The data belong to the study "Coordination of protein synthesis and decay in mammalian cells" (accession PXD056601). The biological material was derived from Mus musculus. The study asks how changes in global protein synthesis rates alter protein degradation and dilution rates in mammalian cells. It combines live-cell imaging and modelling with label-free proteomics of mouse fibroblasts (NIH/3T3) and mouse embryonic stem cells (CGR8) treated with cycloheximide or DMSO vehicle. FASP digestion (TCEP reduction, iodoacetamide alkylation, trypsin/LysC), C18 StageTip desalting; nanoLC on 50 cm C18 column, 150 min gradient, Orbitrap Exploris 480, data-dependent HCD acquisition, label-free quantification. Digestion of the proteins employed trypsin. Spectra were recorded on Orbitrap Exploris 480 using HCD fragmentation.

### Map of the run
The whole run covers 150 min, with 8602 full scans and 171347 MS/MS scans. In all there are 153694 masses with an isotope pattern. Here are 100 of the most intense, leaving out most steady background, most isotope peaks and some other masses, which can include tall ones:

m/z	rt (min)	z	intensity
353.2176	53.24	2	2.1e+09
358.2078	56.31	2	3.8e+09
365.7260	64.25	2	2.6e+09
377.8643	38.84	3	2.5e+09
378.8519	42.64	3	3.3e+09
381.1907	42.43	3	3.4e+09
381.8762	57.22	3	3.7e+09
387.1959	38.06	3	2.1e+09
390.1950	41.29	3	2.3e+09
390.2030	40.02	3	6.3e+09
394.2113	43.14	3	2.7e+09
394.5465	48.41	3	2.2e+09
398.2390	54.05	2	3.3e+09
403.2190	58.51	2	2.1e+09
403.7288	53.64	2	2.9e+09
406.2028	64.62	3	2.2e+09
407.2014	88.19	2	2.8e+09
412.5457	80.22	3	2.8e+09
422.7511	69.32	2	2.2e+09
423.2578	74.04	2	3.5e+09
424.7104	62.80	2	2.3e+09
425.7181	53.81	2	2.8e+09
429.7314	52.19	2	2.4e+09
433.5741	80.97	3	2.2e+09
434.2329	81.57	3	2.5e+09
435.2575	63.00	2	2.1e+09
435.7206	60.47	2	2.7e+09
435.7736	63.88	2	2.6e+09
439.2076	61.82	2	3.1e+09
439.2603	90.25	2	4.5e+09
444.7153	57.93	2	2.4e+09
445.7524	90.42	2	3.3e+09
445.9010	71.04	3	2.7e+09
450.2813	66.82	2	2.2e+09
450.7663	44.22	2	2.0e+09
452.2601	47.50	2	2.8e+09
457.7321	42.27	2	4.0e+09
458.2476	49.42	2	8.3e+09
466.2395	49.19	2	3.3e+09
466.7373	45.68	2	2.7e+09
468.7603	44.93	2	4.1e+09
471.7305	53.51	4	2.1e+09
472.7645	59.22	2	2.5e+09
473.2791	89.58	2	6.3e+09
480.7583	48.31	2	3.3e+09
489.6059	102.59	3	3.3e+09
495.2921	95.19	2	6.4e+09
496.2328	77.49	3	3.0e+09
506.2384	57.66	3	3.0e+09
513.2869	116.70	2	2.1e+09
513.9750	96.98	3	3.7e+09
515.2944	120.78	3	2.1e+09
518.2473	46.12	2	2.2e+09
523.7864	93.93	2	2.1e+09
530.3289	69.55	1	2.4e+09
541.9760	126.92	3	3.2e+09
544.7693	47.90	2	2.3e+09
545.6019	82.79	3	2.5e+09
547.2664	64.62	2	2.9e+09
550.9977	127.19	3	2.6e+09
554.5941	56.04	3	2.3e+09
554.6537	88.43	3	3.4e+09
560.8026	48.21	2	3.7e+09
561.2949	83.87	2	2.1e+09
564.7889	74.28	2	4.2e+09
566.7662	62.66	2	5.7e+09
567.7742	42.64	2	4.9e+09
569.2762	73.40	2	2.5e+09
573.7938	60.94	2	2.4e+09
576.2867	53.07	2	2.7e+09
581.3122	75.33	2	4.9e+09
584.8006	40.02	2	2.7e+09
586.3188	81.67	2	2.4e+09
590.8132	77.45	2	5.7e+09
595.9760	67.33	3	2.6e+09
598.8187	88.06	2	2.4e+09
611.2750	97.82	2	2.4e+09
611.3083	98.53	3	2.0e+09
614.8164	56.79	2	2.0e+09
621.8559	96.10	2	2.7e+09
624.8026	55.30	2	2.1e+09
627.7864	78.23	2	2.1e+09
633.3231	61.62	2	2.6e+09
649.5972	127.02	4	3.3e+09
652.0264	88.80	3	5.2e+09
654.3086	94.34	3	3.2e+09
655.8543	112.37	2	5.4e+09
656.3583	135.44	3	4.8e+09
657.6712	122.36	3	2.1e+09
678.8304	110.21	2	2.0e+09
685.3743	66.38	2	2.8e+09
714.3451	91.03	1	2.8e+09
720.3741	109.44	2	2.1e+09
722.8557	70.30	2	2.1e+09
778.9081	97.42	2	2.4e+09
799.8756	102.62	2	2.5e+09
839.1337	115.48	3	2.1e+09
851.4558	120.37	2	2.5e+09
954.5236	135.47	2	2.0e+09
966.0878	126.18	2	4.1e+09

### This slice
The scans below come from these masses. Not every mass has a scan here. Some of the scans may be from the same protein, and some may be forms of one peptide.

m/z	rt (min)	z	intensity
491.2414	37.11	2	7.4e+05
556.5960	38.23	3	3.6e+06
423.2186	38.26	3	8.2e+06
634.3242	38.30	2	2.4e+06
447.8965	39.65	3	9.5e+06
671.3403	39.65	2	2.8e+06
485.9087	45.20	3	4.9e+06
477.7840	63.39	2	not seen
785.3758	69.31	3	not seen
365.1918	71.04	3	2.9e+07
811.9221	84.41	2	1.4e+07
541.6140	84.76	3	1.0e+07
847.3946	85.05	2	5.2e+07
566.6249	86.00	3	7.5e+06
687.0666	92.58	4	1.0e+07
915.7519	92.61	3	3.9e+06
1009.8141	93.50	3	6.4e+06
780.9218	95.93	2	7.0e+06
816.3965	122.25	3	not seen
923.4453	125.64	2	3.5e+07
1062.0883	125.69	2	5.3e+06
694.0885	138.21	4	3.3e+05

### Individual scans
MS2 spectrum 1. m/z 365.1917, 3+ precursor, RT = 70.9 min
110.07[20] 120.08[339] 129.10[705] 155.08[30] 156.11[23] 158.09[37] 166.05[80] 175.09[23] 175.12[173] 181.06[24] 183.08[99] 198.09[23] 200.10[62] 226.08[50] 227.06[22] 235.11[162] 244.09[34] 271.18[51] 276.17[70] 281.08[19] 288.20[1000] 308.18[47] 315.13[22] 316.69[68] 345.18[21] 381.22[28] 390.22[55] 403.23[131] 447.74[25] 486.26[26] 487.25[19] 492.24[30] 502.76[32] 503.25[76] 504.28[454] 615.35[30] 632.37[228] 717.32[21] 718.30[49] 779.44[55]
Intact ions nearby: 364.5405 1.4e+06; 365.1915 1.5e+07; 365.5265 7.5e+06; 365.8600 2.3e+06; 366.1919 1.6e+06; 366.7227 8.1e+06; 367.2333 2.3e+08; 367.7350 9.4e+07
Candidates, best first: {"QADFFQIPK": "90%"}
Protein: Protein HEATR9 (Heatr9, Q5QNV8)
Annotated peaks: 632.37 [y5], 316.69 [y5^2+], 779.44 [y6], 390.22 [y6^2+], 447.74 [y7^2+], 200.10 [b2], 315.13 [b3], 129.10 [y1-18], 615.35 [y5-17], 308.18 [y5-17^2+], 183.08 [b2-17], 120.08 [imm F]

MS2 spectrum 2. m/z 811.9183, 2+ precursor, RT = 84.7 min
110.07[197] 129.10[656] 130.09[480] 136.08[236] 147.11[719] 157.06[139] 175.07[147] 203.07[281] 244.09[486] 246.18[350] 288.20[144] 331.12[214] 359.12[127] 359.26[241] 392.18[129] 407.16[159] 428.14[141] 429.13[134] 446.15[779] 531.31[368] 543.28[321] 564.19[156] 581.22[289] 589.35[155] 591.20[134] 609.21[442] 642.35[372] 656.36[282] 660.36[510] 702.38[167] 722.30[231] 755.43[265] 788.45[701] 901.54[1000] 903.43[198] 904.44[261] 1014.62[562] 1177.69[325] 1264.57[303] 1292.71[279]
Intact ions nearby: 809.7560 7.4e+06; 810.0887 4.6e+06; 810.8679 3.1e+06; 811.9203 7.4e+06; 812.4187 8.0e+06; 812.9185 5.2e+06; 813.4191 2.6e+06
Candidates, best first: {"SDQDYILKEGDLVK": "99%"}
Protein: Proliferation-associated protein 2G4 (Pa2g4, P50580)
Annotated peaks: 147.11 [y1], 246.18 [y2], 359.26 [y3], 531.31 [y5], 660.36 [y6], 788.45 [y7], 901.54 [y8], 1014.62 [y9], 1177.69 [y10], 589.35 [y10^2+], 1292.71 [y11], 203.07 [b2], 331.12 [b3], 446.15 [b4], 609.21 [b5], 722.30 [b6], 1264.57 [b11], 129.10 [y1-18], 130.09 [y1-17], 642.35 [y6-18], 702.38 [y12-17^2+], 428.14 [b4-18], 429.13 [b4-17], 591.20 [b5-18], 175.07 [a2], 581.22 [a5], 244.09 [internal DQ], 359.12 [internal DQD], 392.18 [internal DYI], 407.16 [internal QDY], 136.08 [imm Y]

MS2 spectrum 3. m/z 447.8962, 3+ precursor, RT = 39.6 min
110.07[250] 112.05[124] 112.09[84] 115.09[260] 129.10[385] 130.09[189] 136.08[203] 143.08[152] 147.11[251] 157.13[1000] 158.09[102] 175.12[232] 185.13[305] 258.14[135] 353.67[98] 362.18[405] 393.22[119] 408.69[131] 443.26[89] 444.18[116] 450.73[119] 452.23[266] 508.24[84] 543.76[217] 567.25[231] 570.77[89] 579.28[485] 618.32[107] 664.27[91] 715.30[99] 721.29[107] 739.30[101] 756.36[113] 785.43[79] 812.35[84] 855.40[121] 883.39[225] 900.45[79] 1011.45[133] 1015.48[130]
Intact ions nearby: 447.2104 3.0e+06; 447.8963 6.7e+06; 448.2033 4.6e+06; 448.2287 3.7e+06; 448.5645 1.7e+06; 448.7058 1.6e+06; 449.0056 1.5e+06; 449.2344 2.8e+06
Candidates, best first: {"ALAADDGREPAQK": "99%"}
Protein: Solute carrier family 38 member 10 (Slc38a10, Q5I012)
Annotated peaks: 147.11 [y1], 443.26 [y4], 785.43 [y7], 393.22 [y7^2+], 900.45 [y8], 450.73 [y8^2+], 1015.48 [y9], 508.24 [y9^2+], 543.76 [y10^2+], 579.28 [y11^2+], 185.13 [b2], 129.10 [y1-18], 130.09 [y1-17], 258.14 [y2-17], 570.77 [y11-17^2+], 157.13 [a2], 115.09 [internal AA-28], 143.08 [internal AA], 444.18 [internal DDGR], 112.09 [imm R-17]

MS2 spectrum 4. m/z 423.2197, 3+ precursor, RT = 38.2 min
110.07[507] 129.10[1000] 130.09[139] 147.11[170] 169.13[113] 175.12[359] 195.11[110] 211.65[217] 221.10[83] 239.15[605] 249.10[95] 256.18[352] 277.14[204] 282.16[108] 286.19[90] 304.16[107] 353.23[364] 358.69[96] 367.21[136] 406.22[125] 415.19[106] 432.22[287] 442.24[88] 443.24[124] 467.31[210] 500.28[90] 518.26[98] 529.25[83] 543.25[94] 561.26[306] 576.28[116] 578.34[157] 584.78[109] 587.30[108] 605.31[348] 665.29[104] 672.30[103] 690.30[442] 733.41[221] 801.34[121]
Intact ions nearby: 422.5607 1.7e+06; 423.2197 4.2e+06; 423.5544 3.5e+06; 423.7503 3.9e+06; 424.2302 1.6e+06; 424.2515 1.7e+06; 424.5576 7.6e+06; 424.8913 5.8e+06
Candidates, best first: {"VRPPQEEQER": "90%"}
Protein: Integrin alpha-V (Itgav, P43406)
Annotated peaks: 175.12 [y1], 304.16 [y2], 432.22 [y3], 561.26 [y4], 690.30 [y5], 584.78 [y9^2+], 256.18 [b2], 353.23 [b3], 578.34 [b5], 415.19 [y3-17], 543.25 [y4-18], 672.30 [y5-18], 801.34 [y6-17], 576.28 [y9-17^2+], 239.15 [b2-17], 195.11 [internal PP]

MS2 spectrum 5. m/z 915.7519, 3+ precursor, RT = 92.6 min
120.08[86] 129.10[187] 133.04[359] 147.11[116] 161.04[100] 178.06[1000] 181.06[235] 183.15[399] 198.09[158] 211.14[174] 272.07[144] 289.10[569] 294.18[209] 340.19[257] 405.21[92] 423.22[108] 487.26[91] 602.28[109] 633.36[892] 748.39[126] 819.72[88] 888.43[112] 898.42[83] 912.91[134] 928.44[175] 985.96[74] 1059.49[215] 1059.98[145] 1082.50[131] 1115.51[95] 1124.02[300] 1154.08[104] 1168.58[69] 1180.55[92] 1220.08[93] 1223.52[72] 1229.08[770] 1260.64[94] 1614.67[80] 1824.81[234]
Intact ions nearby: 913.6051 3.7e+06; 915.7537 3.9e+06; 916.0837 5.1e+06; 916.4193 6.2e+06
Candidates, best first: {"C[Carbamidomethyl]QPIEFDSTGNRDYAKDDPLEFK": "99%"}
Protein: Integrin alpha-V (Itgav, P43406)
Annotated peaks: 147.11 [y1], 294.18 [y2], 423.22 [y3], 633.36 [y5], 748.39 [y6], 928.44 [y16^2+], 985.96 [y17^2+], 1059.49 [y18^2+], 1124.02 [y19^2+], 1180.55 [y20^2+], 1229.08 [y21^2+], 819.72 [y21^3+], 289.10 [b2], 129.10 [y1-18], 405.21 [y3-18], 487.26 [y8-18^2+], 1115.51 [y19-17^2+], 1220.08 [y21-18^2+], 272.07 [b2-17], 133.04 [a1], 183.15 [internal PI-28], 211.14 [internal PI], 340.19 [internal PIE], 602.28 [internal PIEFD], 120.08 [imm F]

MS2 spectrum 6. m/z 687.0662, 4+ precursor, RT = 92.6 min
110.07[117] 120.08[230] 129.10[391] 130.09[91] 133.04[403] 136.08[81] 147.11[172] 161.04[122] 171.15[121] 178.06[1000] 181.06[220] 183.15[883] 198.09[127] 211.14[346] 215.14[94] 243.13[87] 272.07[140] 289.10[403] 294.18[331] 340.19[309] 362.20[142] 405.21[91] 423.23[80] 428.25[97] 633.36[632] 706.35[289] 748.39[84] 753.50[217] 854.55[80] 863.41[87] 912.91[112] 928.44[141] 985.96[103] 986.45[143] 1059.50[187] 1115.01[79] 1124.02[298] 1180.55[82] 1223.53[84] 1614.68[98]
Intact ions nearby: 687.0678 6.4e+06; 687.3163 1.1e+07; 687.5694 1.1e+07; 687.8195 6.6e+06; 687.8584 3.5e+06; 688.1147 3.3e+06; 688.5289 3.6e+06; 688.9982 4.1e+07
Same neutral mass as scan 5, at another charge and at about the same time. The peaks in common include scan 5's y3, y5, y6, y16^2+, y17^2+, y18^2+, y19^2+ and y20^2+.
Candidates, best first: {"C[Carbamidomethyl]QPIEFDSTGNRDYAKDDPLEFK": "99%"}
Protein: Integrin alpha-V (Itgav, P43406)
Annotated peaks: 147.11 [y1], 294.18 [y2], 423.23 [y3], 633.36 [y5], 748.39 [y6], 863.41 [y7], 928.44 [y16^2+], 985.96 [y17^2+], 1059.50 [y18^2+], 1124.02 [y19^2+], 1180.55 [y20^2+], 289.10 [b2], 129.10 [y1-18], 130.09 [y1-17], 405.21 [y3-18], 1115.01 [y19-18^2+], 272.07 [b2-17], 133.04 [a1], 183.15 [internal PI-28], 211.14 [internal PI], 215.14 [internal IE-28], 243.13 [internal IE], 340.19 [internal PIE], 120.08 [imm F], 136.08 [imm Y], 986.45 [y17^2+ isotope]

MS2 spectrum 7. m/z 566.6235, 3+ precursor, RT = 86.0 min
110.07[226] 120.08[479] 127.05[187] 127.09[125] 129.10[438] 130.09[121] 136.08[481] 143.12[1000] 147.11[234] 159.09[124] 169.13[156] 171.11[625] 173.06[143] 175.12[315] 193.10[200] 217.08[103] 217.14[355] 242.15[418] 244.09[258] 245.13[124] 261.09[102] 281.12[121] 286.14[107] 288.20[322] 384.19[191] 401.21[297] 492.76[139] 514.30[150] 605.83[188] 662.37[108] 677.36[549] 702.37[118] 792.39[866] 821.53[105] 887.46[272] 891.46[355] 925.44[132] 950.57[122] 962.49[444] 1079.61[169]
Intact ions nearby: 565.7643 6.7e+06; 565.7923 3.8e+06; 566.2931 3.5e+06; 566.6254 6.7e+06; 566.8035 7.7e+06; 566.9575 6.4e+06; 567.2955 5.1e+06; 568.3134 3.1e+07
Candidates, best first: {"GDAMIMEETGKIFKK": "99%"}
Protein: Proliferation-associated protein 2G4 (Pa2g4, P50580)
Annotated peaks: 147.11 [y1], 821.53 [y7], 950.57 [y8], 1079.61 [y9], 605.83 [y10^2+], 662.37 [y11^2+], 173.06 [b2], 244.09 [b3], 129.10 [y1-18], 130.09 [y1-17], 120.08 [imm F]
Another precursor seems to contribute: GIAVDYLPER, 2+, precursor 566.80. Ions: 171.11 [b2], 175.12 [y1], 242.15 [b3], 401.21 [y3], 514.30 [y4], 677.36 [y5], 792.39 [y6], 891.46 [y7], 962.49 [y8]

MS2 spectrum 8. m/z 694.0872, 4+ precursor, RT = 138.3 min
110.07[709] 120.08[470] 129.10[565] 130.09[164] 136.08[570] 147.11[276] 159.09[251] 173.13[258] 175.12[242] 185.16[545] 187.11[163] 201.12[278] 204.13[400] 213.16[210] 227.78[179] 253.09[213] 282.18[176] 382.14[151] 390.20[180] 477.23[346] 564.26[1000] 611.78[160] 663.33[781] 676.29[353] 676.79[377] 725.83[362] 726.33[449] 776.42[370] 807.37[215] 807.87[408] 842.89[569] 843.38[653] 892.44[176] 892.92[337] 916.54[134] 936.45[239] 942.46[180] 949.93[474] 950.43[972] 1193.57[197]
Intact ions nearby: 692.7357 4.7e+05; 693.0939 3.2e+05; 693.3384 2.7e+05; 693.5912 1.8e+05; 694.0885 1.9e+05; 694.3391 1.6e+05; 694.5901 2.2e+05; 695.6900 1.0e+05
Candidates, best first: {"DHEKAEFEVHEVYAVDVLVSSGEGK": "99%"}
Protein: Proliferation-associated protein 2G4 (Pa2g4, P50580)
Annotated peaks: 147.11 [y1], 204.13 [y2], 390.20 [y4], 477.23 [y5], 564.26 [y6], 663.33 [y7], 776.42 [y8], 253.09 [b2], 382.14 [b3], 611.78 [b10^2+], 676.29 [b11^2+], 725.83 [b12^2+], 807.37 [b13^2+], 842.89 [b14^2+], 949.93 [b16^2+], 129.10 [y1-18], 130.09 [y1-17], 187.11 [y2-17], 185.16 [internal VL-28], 213.16 [internal VL], 110.07 [imm H], 120.08 [imm F], 136.08 [imm Y], 676.79 [b11^2+ isotope], 726.33 [b12^2+ isotope], 807.87 [b13^2+ isotope], 843.38 [b14^2+ isotope], 950.43 [b16^2+ isotope]

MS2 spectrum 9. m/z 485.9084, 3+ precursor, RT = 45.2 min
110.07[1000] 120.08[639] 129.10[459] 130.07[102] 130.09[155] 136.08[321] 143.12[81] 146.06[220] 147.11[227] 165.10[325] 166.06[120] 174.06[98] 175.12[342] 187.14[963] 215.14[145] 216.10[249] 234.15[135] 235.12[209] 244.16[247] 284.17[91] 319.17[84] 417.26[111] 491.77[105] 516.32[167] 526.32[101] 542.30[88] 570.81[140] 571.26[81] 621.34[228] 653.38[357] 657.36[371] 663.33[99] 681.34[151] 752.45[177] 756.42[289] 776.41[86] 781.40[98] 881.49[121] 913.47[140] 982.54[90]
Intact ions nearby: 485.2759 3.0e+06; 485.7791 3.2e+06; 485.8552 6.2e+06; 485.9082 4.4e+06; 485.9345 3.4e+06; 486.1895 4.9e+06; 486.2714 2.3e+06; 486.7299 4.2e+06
Candidates, best first: {"VVHGWQSSYQHK": "60%", "something unlisted": "40%"}
Protein: Small integral membrane protein 29 (Smim29, Q8R043), if the peptide is right
Annotated peaks: 147.11 [y1], 284.17 [y2], 129.10 [y1-18], 130.09 [y1-17], 110.07 [imm H], 136.08 [imm Y]
Another precursor seems to contribute: TLTGTTEVHVNKR, 3+, precursor 485.93. Ions: 175.12 [y1], 215.14 [b2], 417.26 [y3], 516.32 [y4], 653.38 [y5], 752.45 [y6], 881.49 [y7], 982.54 [y8]

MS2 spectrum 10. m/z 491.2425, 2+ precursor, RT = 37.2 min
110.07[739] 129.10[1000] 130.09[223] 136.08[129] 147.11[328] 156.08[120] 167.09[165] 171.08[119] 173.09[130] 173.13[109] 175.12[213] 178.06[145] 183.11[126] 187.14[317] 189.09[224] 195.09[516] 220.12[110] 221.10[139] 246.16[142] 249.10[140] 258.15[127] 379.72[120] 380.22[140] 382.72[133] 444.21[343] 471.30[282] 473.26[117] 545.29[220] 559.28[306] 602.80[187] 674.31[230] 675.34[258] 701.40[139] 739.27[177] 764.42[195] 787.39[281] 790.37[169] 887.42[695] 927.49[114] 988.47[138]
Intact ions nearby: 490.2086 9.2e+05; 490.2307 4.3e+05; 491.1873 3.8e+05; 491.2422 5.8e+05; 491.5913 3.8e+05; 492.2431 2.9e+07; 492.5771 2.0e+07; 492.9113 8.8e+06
Candidates, best first: {"GHLDSPEAR": "99%"}
Protein: RNA-binding protein 42 (Rbm42, Q91V81)
Annotated peaks: 175.12 [y1], 246.16 [y2], 559.28 [y5], 674.31 [y6], 787.39 [y7], 195.09 [b2], 167.09 [a2], 110.07 [imm H]
Another precursor seems to contribute: INSTATPDQDREK, 3+, precursor 492.24. Ions: 147.11 [y1], 675.34 [y5], 790.37 [y6], 887.42 [y7], 988.47 [y8]

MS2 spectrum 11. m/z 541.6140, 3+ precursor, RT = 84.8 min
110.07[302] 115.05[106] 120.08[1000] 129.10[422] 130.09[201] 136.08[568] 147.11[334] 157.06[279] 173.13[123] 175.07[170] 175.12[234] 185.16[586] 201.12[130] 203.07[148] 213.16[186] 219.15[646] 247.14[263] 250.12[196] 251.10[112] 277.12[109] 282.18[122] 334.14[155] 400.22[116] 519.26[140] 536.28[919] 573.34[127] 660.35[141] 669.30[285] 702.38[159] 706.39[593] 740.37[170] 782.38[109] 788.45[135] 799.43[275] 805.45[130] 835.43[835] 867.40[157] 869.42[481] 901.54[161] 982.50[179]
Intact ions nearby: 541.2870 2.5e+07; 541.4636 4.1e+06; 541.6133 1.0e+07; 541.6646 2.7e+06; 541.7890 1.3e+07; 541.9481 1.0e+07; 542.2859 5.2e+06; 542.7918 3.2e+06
Same neutral mass as scan 2, at another charge and at about the same time. Shared peaks include scan 2's b2, y1, y6, y7 and y8.
Candidates, best first: {"SDQDYILKEGDLVK": "90%"}
Protein: Proliferation-associated protein 2G4 (Pa2g4, P50580)
Annotated peaks: 147.11 [y1], 660.35 [y6], 788.45 [y7], 901.54 [y8], 203.07 [b2], 129.10 [y1-18], 130.09 [y1-17], 702.38 [y12-17^2+], 175.07 [a2], 136.08 [imm Y]
Another precursor seems to contribute: VFEGIPTYR, 2+, precursor 541.29. Ions: 175.12 [y1], 247.14 [b2], 536.28 [y4], 706.39 [y6], 835.43 [y7], 982.50 [y8]

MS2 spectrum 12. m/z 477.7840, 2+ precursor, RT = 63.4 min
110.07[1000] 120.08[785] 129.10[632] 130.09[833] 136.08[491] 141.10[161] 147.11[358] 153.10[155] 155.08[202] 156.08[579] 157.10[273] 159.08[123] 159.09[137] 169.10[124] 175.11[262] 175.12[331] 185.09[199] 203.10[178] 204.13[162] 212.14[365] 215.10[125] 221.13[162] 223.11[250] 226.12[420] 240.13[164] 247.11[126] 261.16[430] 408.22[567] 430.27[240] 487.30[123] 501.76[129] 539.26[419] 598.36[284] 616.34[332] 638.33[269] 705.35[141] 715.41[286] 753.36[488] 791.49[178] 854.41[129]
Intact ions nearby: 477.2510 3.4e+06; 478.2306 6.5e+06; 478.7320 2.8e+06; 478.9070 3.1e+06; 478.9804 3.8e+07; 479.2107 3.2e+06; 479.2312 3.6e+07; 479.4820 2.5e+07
Candidates, best first: {"ATALPAPSVK": "90%"}
Protein: Chromobox protein homolog 2 (Cbx2, P30658)
Annotated peaks: 147.11 [y1], 430.27 [y4], 598.36 [y6], 129.10 [y1-18], 130.09 [y1-17], 155.08 [b2-18], 226.12 [b3-18]
Another precursor seems to contribute: TTDVMFGGK, 2+, precursor 478.23. Ions: 203.10 [b2], 204.13 [y2], 261.16 [y3], 408.22 [y4], 539.26 [y5], 638.33 [y6], 753.36 [y7], 854.41 [y8]

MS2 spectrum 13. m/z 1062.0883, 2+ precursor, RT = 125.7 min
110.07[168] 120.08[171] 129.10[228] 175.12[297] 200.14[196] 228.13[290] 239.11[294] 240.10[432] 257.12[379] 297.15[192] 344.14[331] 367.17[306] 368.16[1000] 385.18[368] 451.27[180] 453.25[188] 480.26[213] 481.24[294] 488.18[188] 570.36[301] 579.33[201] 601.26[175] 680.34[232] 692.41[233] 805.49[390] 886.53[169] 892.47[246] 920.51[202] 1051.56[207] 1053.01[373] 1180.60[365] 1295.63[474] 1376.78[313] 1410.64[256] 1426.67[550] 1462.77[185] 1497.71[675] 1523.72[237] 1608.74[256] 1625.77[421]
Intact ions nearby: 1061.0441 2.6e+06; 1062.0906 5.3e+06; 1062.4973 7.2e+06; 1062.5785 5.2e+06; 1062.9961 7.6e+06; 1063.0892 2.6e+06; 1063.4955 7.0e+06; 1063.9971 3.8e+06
Candidates, best first: {"NLSFATIYDVLSTKPVLNK": "60%", "something unlisted": "40%"}
Protein: Acid ceramidase (Asah1, Q9WV54), if the peptide is right
Annotated peaks: 570.36 [y5], 886.53 [y8], 1376.78 [y12], 228.13 [b2], 129.10 [y1-18], 297.15 [b3-18], 200.14 [a2], 120.08 [imm F]
Another precursor seems to contribute: QQQIQAMDEMDILQYIR, 2+, precursor 1062.01. Ions: 175.12 [y1], 257.12 [b2], 385.18 [b3], 451.27 [y3], 579.33 [y4], 692.41 [y5], 805.49 [y6], 1051.56 [y8], 1180.60 [y9], 1295.63 [y10], 1426.67 [y11], 1497.71 [y12], 1625.77 [y13]

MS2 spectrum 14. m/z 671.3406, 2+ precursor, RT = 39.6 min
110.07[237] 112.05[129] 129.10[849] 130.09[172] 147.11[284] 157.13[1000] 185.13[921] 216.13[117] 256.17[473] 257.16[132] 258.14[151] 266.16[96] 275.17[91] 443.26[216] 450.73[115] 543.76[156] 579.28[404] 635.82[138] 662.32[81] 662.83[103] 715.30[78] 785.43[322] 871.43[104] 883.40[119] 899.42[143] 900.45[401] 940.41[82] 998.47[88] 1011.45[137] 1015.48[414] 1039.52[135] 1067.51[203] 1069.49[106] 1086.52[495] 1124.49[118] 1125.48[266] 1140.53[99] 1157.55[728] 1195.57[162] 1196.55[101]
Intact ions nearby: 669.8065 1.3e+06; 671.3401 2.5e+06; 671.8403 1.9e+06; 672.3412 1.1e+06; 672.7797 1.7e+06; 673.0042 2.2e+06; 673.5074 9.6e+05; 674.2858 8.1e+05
Same neutral mass as scan 3, in a different charge state and at about the same time. Shared peaks include that scan's y1, y4, y7, y8, y8^2+, y9, y10^2+ and y11^2+.
Candidates, best first: {"ALAADDGREPAQK": "99%"}
Protein: Solute carrier family 38 member 10 (Slc38a10, Q5I012)
Annotated peaks: 147.11 [y1], 275.17 [y2], 443.26 [y4], 785.43 [y7], 900.45 [y8], 450.73 [y8^2+], 1015.48 [y9], 1086.52 [y10], 543.76 [y10^2+], 1157.55 [y11], 579.28 [y11^2+], 635.82 [y12^2+], 185.13 [b2], 256.17 [b3], 899.42 [b9], 1067.51 [b11], 1195.57 [b12], 129.10 [y1-18], 130.09 [y1-17], 257.16 [y2-18], 258.14 [y2-17], 1069.49 [y10-17], 1140.53 [y11-17], 157.13 [a2], 1039.52 [a11], 662.83 [parent-17^2+]

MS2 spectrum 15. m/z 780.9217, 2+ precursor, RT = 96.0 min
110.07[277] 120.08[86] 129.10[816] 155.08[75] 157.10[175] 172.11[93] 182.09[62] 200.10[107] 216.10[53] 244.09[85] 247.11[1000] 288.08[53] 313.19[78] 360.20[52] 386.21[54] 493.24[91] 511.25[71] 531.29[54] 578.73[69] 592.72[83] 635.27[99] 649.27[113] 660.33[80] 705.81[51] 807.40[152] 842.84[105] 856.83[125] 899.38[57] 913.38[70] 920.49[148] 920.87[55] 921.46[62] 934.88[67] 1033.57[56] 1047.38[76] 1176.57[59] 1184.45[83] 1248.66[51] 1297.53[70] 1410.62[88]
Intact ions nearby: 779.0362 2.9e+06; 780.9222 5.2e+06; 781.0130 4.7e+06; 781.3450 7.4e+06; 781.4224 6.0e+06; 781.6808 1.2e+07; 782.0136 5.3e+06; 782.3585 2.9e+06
Candidates, best first: {"QALNTLLFEQQQK": "99%"}
Protein: Solute carrier family 38 member 10 (Slc38a10, Q5I012)
Annotated peaks: 531.29 [y4], 660.33 [y5], 807.40 [y6], 920.49 [y7], 1033.57 [y8], 1248.66 [y10], 200.10 [b2], 313.19 [b3], 129.10 [y1-18], 386.21 [y3-17], 182.09 [b2-18], 511.25 [b5-17], 172.11 [a2], 120.08 [imm F]

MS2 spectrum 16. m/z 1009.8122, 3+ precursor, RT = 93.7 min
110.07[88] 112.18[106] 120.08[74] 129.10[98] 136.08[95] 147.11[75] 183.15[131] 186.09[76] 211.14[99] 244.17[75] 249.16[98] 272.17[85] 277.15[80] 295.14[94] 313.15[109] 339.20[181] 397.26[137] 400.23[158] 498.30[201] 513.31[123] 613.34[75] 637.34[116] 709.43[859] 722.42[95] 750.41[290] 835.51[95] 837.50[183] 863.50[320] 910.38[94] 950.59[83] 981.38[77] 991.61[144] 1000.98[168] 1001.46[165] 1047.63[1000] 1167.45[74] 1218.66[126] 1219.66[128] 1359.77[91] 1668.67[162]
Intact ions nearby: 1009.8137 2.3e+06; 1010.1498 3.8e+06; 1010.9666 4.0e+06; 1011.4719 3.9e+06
Candidates, best first: {"GQEEEAEHAGETLGDDPSQPLQPVLGAPR": "90%"}
Protein: Solute carrier family 38 member 10 (Slc38a10, Q5I012)
Annotated peaks: 272.17 [y2], 400.23 [y4], 513.31 [y5], 709.43 [y7], 837.50 [y8], 950.59 [y9], 1047.63 [y10], 1359.77 [y13], 186.09 [b2], 1167.45 [b11], 1668.67 [b16], 183.15 [internal PL-28], 211.14 [internal PL], 295.14 [internal PSQ-18], 313.15 [internal PSQ], 339.20 [internal QPL], 110.07 [imm H]

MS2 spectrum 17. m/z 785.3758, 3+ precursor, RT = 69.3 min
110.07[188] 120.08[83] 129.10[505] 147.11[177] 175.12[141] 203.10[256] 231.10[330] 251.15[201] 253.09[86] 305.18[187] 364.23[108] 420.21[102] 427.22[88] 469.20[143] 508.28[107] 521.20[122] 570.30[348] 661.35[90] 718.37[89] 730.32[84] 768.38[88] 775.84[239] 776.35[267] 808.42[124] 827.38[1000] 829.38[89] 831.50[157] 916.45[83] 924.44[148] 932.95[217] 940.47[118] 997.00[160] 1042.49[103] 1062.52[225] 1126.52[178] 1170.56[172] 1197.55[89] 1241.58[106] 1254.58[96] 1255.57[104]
Candidates, best first: {"TEMKQEREPVGTC[Carbamidomethyl]FLQDGTK": "90%"}
Protein: Integrin alpha-V (Itgav, P43406)
Annotated peaks: 147.11 [y1], 305.18 [y3], 420.21 [y4], 661.35 [y6], 808.42 [y7], 1126.52 [y10], 932.95 [y16^2+], 997.00 [y17^2+], 1062.52 [y18^2+], 231.10 [b2], 129.10 [y1-18], 924.44 [y16-17^2+], 203.10 [a2], 120.08 [imm F]

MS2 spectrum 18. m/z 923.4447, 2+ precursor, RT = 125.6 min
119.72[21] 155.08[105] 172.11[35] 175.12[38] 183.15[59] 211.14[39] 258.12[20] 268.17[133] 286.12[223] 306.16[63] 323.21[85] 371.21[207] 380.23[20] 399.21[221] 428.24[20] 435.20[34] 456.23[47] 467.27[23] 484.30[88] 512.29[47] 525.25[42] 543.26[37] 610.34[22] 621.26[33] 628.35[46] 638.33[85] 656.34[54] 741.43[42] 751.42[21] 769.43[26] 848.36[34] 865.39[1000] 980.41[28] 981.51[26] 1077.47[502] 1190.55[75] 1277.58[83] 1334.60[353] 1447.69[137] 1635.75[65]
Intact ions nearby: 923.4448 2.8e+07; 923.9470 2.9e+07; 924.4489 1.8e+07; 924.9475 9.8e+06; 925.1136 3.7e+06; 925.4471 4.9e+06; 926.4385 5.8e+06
Candidates, best first: {"LPGMIGSLPDPFGEEMR": "99%"}
Protein: Acid ceramidase (Asah1, Q9WV54)
Annotated peaks: 175.12 [y1], 306.16 [y2], 435.20 [y3], 621.26 [y5], 865.39 [y7], 980.41 [y8], 1077.47 [y9], 1190.55 [y10], 1277.58 [y11], 1334.60 [y12], 1447.69 [y13], 1635.75 [y15], 211.14 [b2], 268.17 [b3], 399.21 [b4], 512.29 [b5], 656.34 [b7], 769.43 [b8], 981.51 [b10], 848.36 [y7-17], 638.33 [b7-18], 751.42 [b8-18], 183.15 [a2], 371.21 [a4], 484.30 [a5], 628.35 [a7], 741.43 [a8], 155.08 [internal PG], 286.12 [internal PGM], 456.23 [internal PGMIG], 543.26 [internal PGMIGS]

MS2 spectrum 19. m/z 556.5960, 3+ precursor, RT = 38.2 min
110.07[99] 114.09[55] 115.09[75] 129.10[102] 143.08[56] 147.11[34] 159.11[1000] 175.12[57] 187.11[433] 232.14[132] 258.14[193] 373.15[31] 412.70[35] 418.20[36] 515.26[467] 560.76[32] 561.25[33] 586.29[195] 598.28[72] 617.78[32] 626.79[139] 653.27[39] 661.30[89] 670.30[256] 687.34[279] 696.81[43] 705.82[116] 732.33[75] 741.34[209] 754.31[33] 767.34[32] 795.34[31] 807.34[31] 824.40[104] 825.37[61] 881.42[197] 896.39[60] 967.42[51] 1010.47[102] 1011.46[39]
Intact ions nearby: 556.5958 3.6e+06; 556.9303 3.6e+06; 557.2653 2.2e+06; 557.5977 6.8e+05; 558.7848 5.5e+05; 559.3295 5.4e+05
Candidates, best first: {"SVAASGGQEGHTAPGEGR": "99%"}
Protein: Chromobox protein homolog 2 (Cbx2, P30658)
Annotated peaks: 175.12 [y1], 232.14 [y2], 418.20 [y4], 515.26 [y5], 586.29 [y6], 687.34 [y7], 824.40 [y8], 412.70 [y8^2+], 881.42 [y9], 1010.47 [y10], 598.28 [y12^2+], 626.79 [y13^2+], 670.30 [y14^2+], 705.82 [y15^2+], 741.34 [y16^2+], 187.11 [b2], 258.14 [b3], 560.76 [y11-18^2+], 561.25 [y11-17^2+], 617.78 [y13-18^2+], 661.30 [y14-18^2+], 696.81 [y15-18^2+], 732.33 [y16-18^2+], 159.11 [a2], 115.09 [internal AA-28], 143.08 [internal AA], 110.07 [imm H]

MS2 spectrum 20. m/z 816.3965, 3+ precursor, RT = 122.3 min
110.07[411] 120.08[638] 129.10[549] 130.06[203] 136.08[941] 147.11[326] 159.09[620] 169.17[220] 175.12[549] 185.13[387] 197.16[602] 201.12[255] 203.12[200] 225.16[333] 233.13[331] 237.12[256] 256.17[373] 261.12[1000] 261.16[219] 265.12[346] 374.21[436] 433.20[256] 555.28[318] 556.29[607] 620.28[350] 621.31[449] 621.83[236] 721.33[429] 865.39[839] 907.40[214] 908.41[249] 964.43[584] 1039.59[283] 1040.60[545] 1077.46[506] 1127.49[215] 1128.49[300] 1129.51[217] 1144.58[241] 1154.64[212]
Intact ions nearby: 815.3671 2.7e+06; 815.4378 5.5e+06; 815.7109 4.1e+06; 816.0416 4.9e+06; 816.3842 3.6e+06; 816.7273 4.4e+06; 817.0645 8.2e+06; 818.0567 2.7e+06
Relative to scan 18, this peptide measures about 601.29 Da heavier. Shared peaks include scan 18's y1, y7 and y9.
Candidates, best first: {"MVDQKLPGMIGSLPDPFGEEMR": "60%", "something unlisted": "40%"}
Protein: Acid ceramidase (Asah1, Q9WV54), if the peptide is right
Annotated peaks: 175.12 [y1], 865.39 [y7], 433.20 [y7^2+], 1077.46 [y9], 203.12 [a2], 120.08 [imm F]

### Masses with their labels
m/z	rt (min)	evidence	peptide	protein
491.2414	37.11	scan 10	GHLDSPEAR	Rbm42
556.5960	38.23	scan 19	SVAASGGQEGHTAPGEGR	Cbx2
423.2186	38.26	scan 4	VRPPQEEQER	Itgav
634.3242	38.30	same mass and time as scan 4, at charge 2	VRPPQEEQER	Itgav
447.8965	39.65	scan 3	ALAADDGREPAQK	Slc38a10
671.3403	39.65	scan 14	ALAADDGREPAQK	Slc38a10
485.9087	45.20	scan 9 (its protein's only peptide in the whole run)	VVHGWQSSYQHK (uncertain)	Smim29, if the peptide is right (rests on one peptide)
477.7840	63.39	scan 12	ATALPAPSVK	Cbx2
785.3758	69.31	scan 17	TEMKQEREPVGTC[Carbamidomethyl]FLQDGTK	Itgav
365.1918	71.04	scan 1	QADFFQIPK	Heatr9
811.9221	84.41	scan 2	SDQDYILKEGDLVK	Pa2g4
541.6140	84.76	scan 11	SDQDYILKEGDLVK	Pa2g4
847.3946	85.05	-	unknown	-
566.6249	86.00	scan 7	GDAMIMEETGKIFKK	Pa2g4
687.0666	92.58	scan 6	C[Carbamidomethyl]QPIEFDSTGNRDYAKDDPLEFK	Itgav
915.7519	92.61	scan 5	C[Carbamidomethyl]QPIEFDSTGNRDYAKDDPLEFK	Itgav
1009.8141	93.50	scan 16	GQEEEAEHAGETLGDDPSQPLQPVLGAPR	Slc38a10
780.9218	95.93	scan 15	QALNTLLFEQQQK	Slc38a10
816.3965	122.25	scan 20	MVDQKLPGMIGSLPDPFGEEMR (uncertain)	Asah1, if the peptide is right
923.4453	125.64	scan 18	LPGMIGSLPDPFGEEMR	Asah1
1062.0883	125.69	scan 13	NLSFATIYDVLSTKPVLNK (uncertain)	Asah1, if the peptide is right
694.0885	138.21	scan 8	DHEKAEFEVHEVYAVDVLVSSGEGK	Pa2g4

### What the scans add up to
- Scans 2, 7, 8 and 11: 3 peptides of Proliferation-associated protein 2G4 (Pa2g4, P50580). These scans cover residues 52-66, 94-107 and 212-236 of its 394 residues.
- Scans 3, 14, 15 and 16: 3 peptides of Solute carrier family 38 member 10 (Slc38a10, Q5I012). These scans cover residues 294-306, 613-625 and 758-786 of its 1090 residues.
- Scans 4, 5, 6 and 17: 3 peptides of Integrin alpha-V (Itgav, P43406). These scans cover residues 97-119, 146-165 and 1020-1029 of its 1044 residues.
- Scans 12 and 19: 2 peptides of Chromobox protein homolog 2 (Cbx2, P30658). These scans cover residues 405-414 and 420-437 of its 519 residues.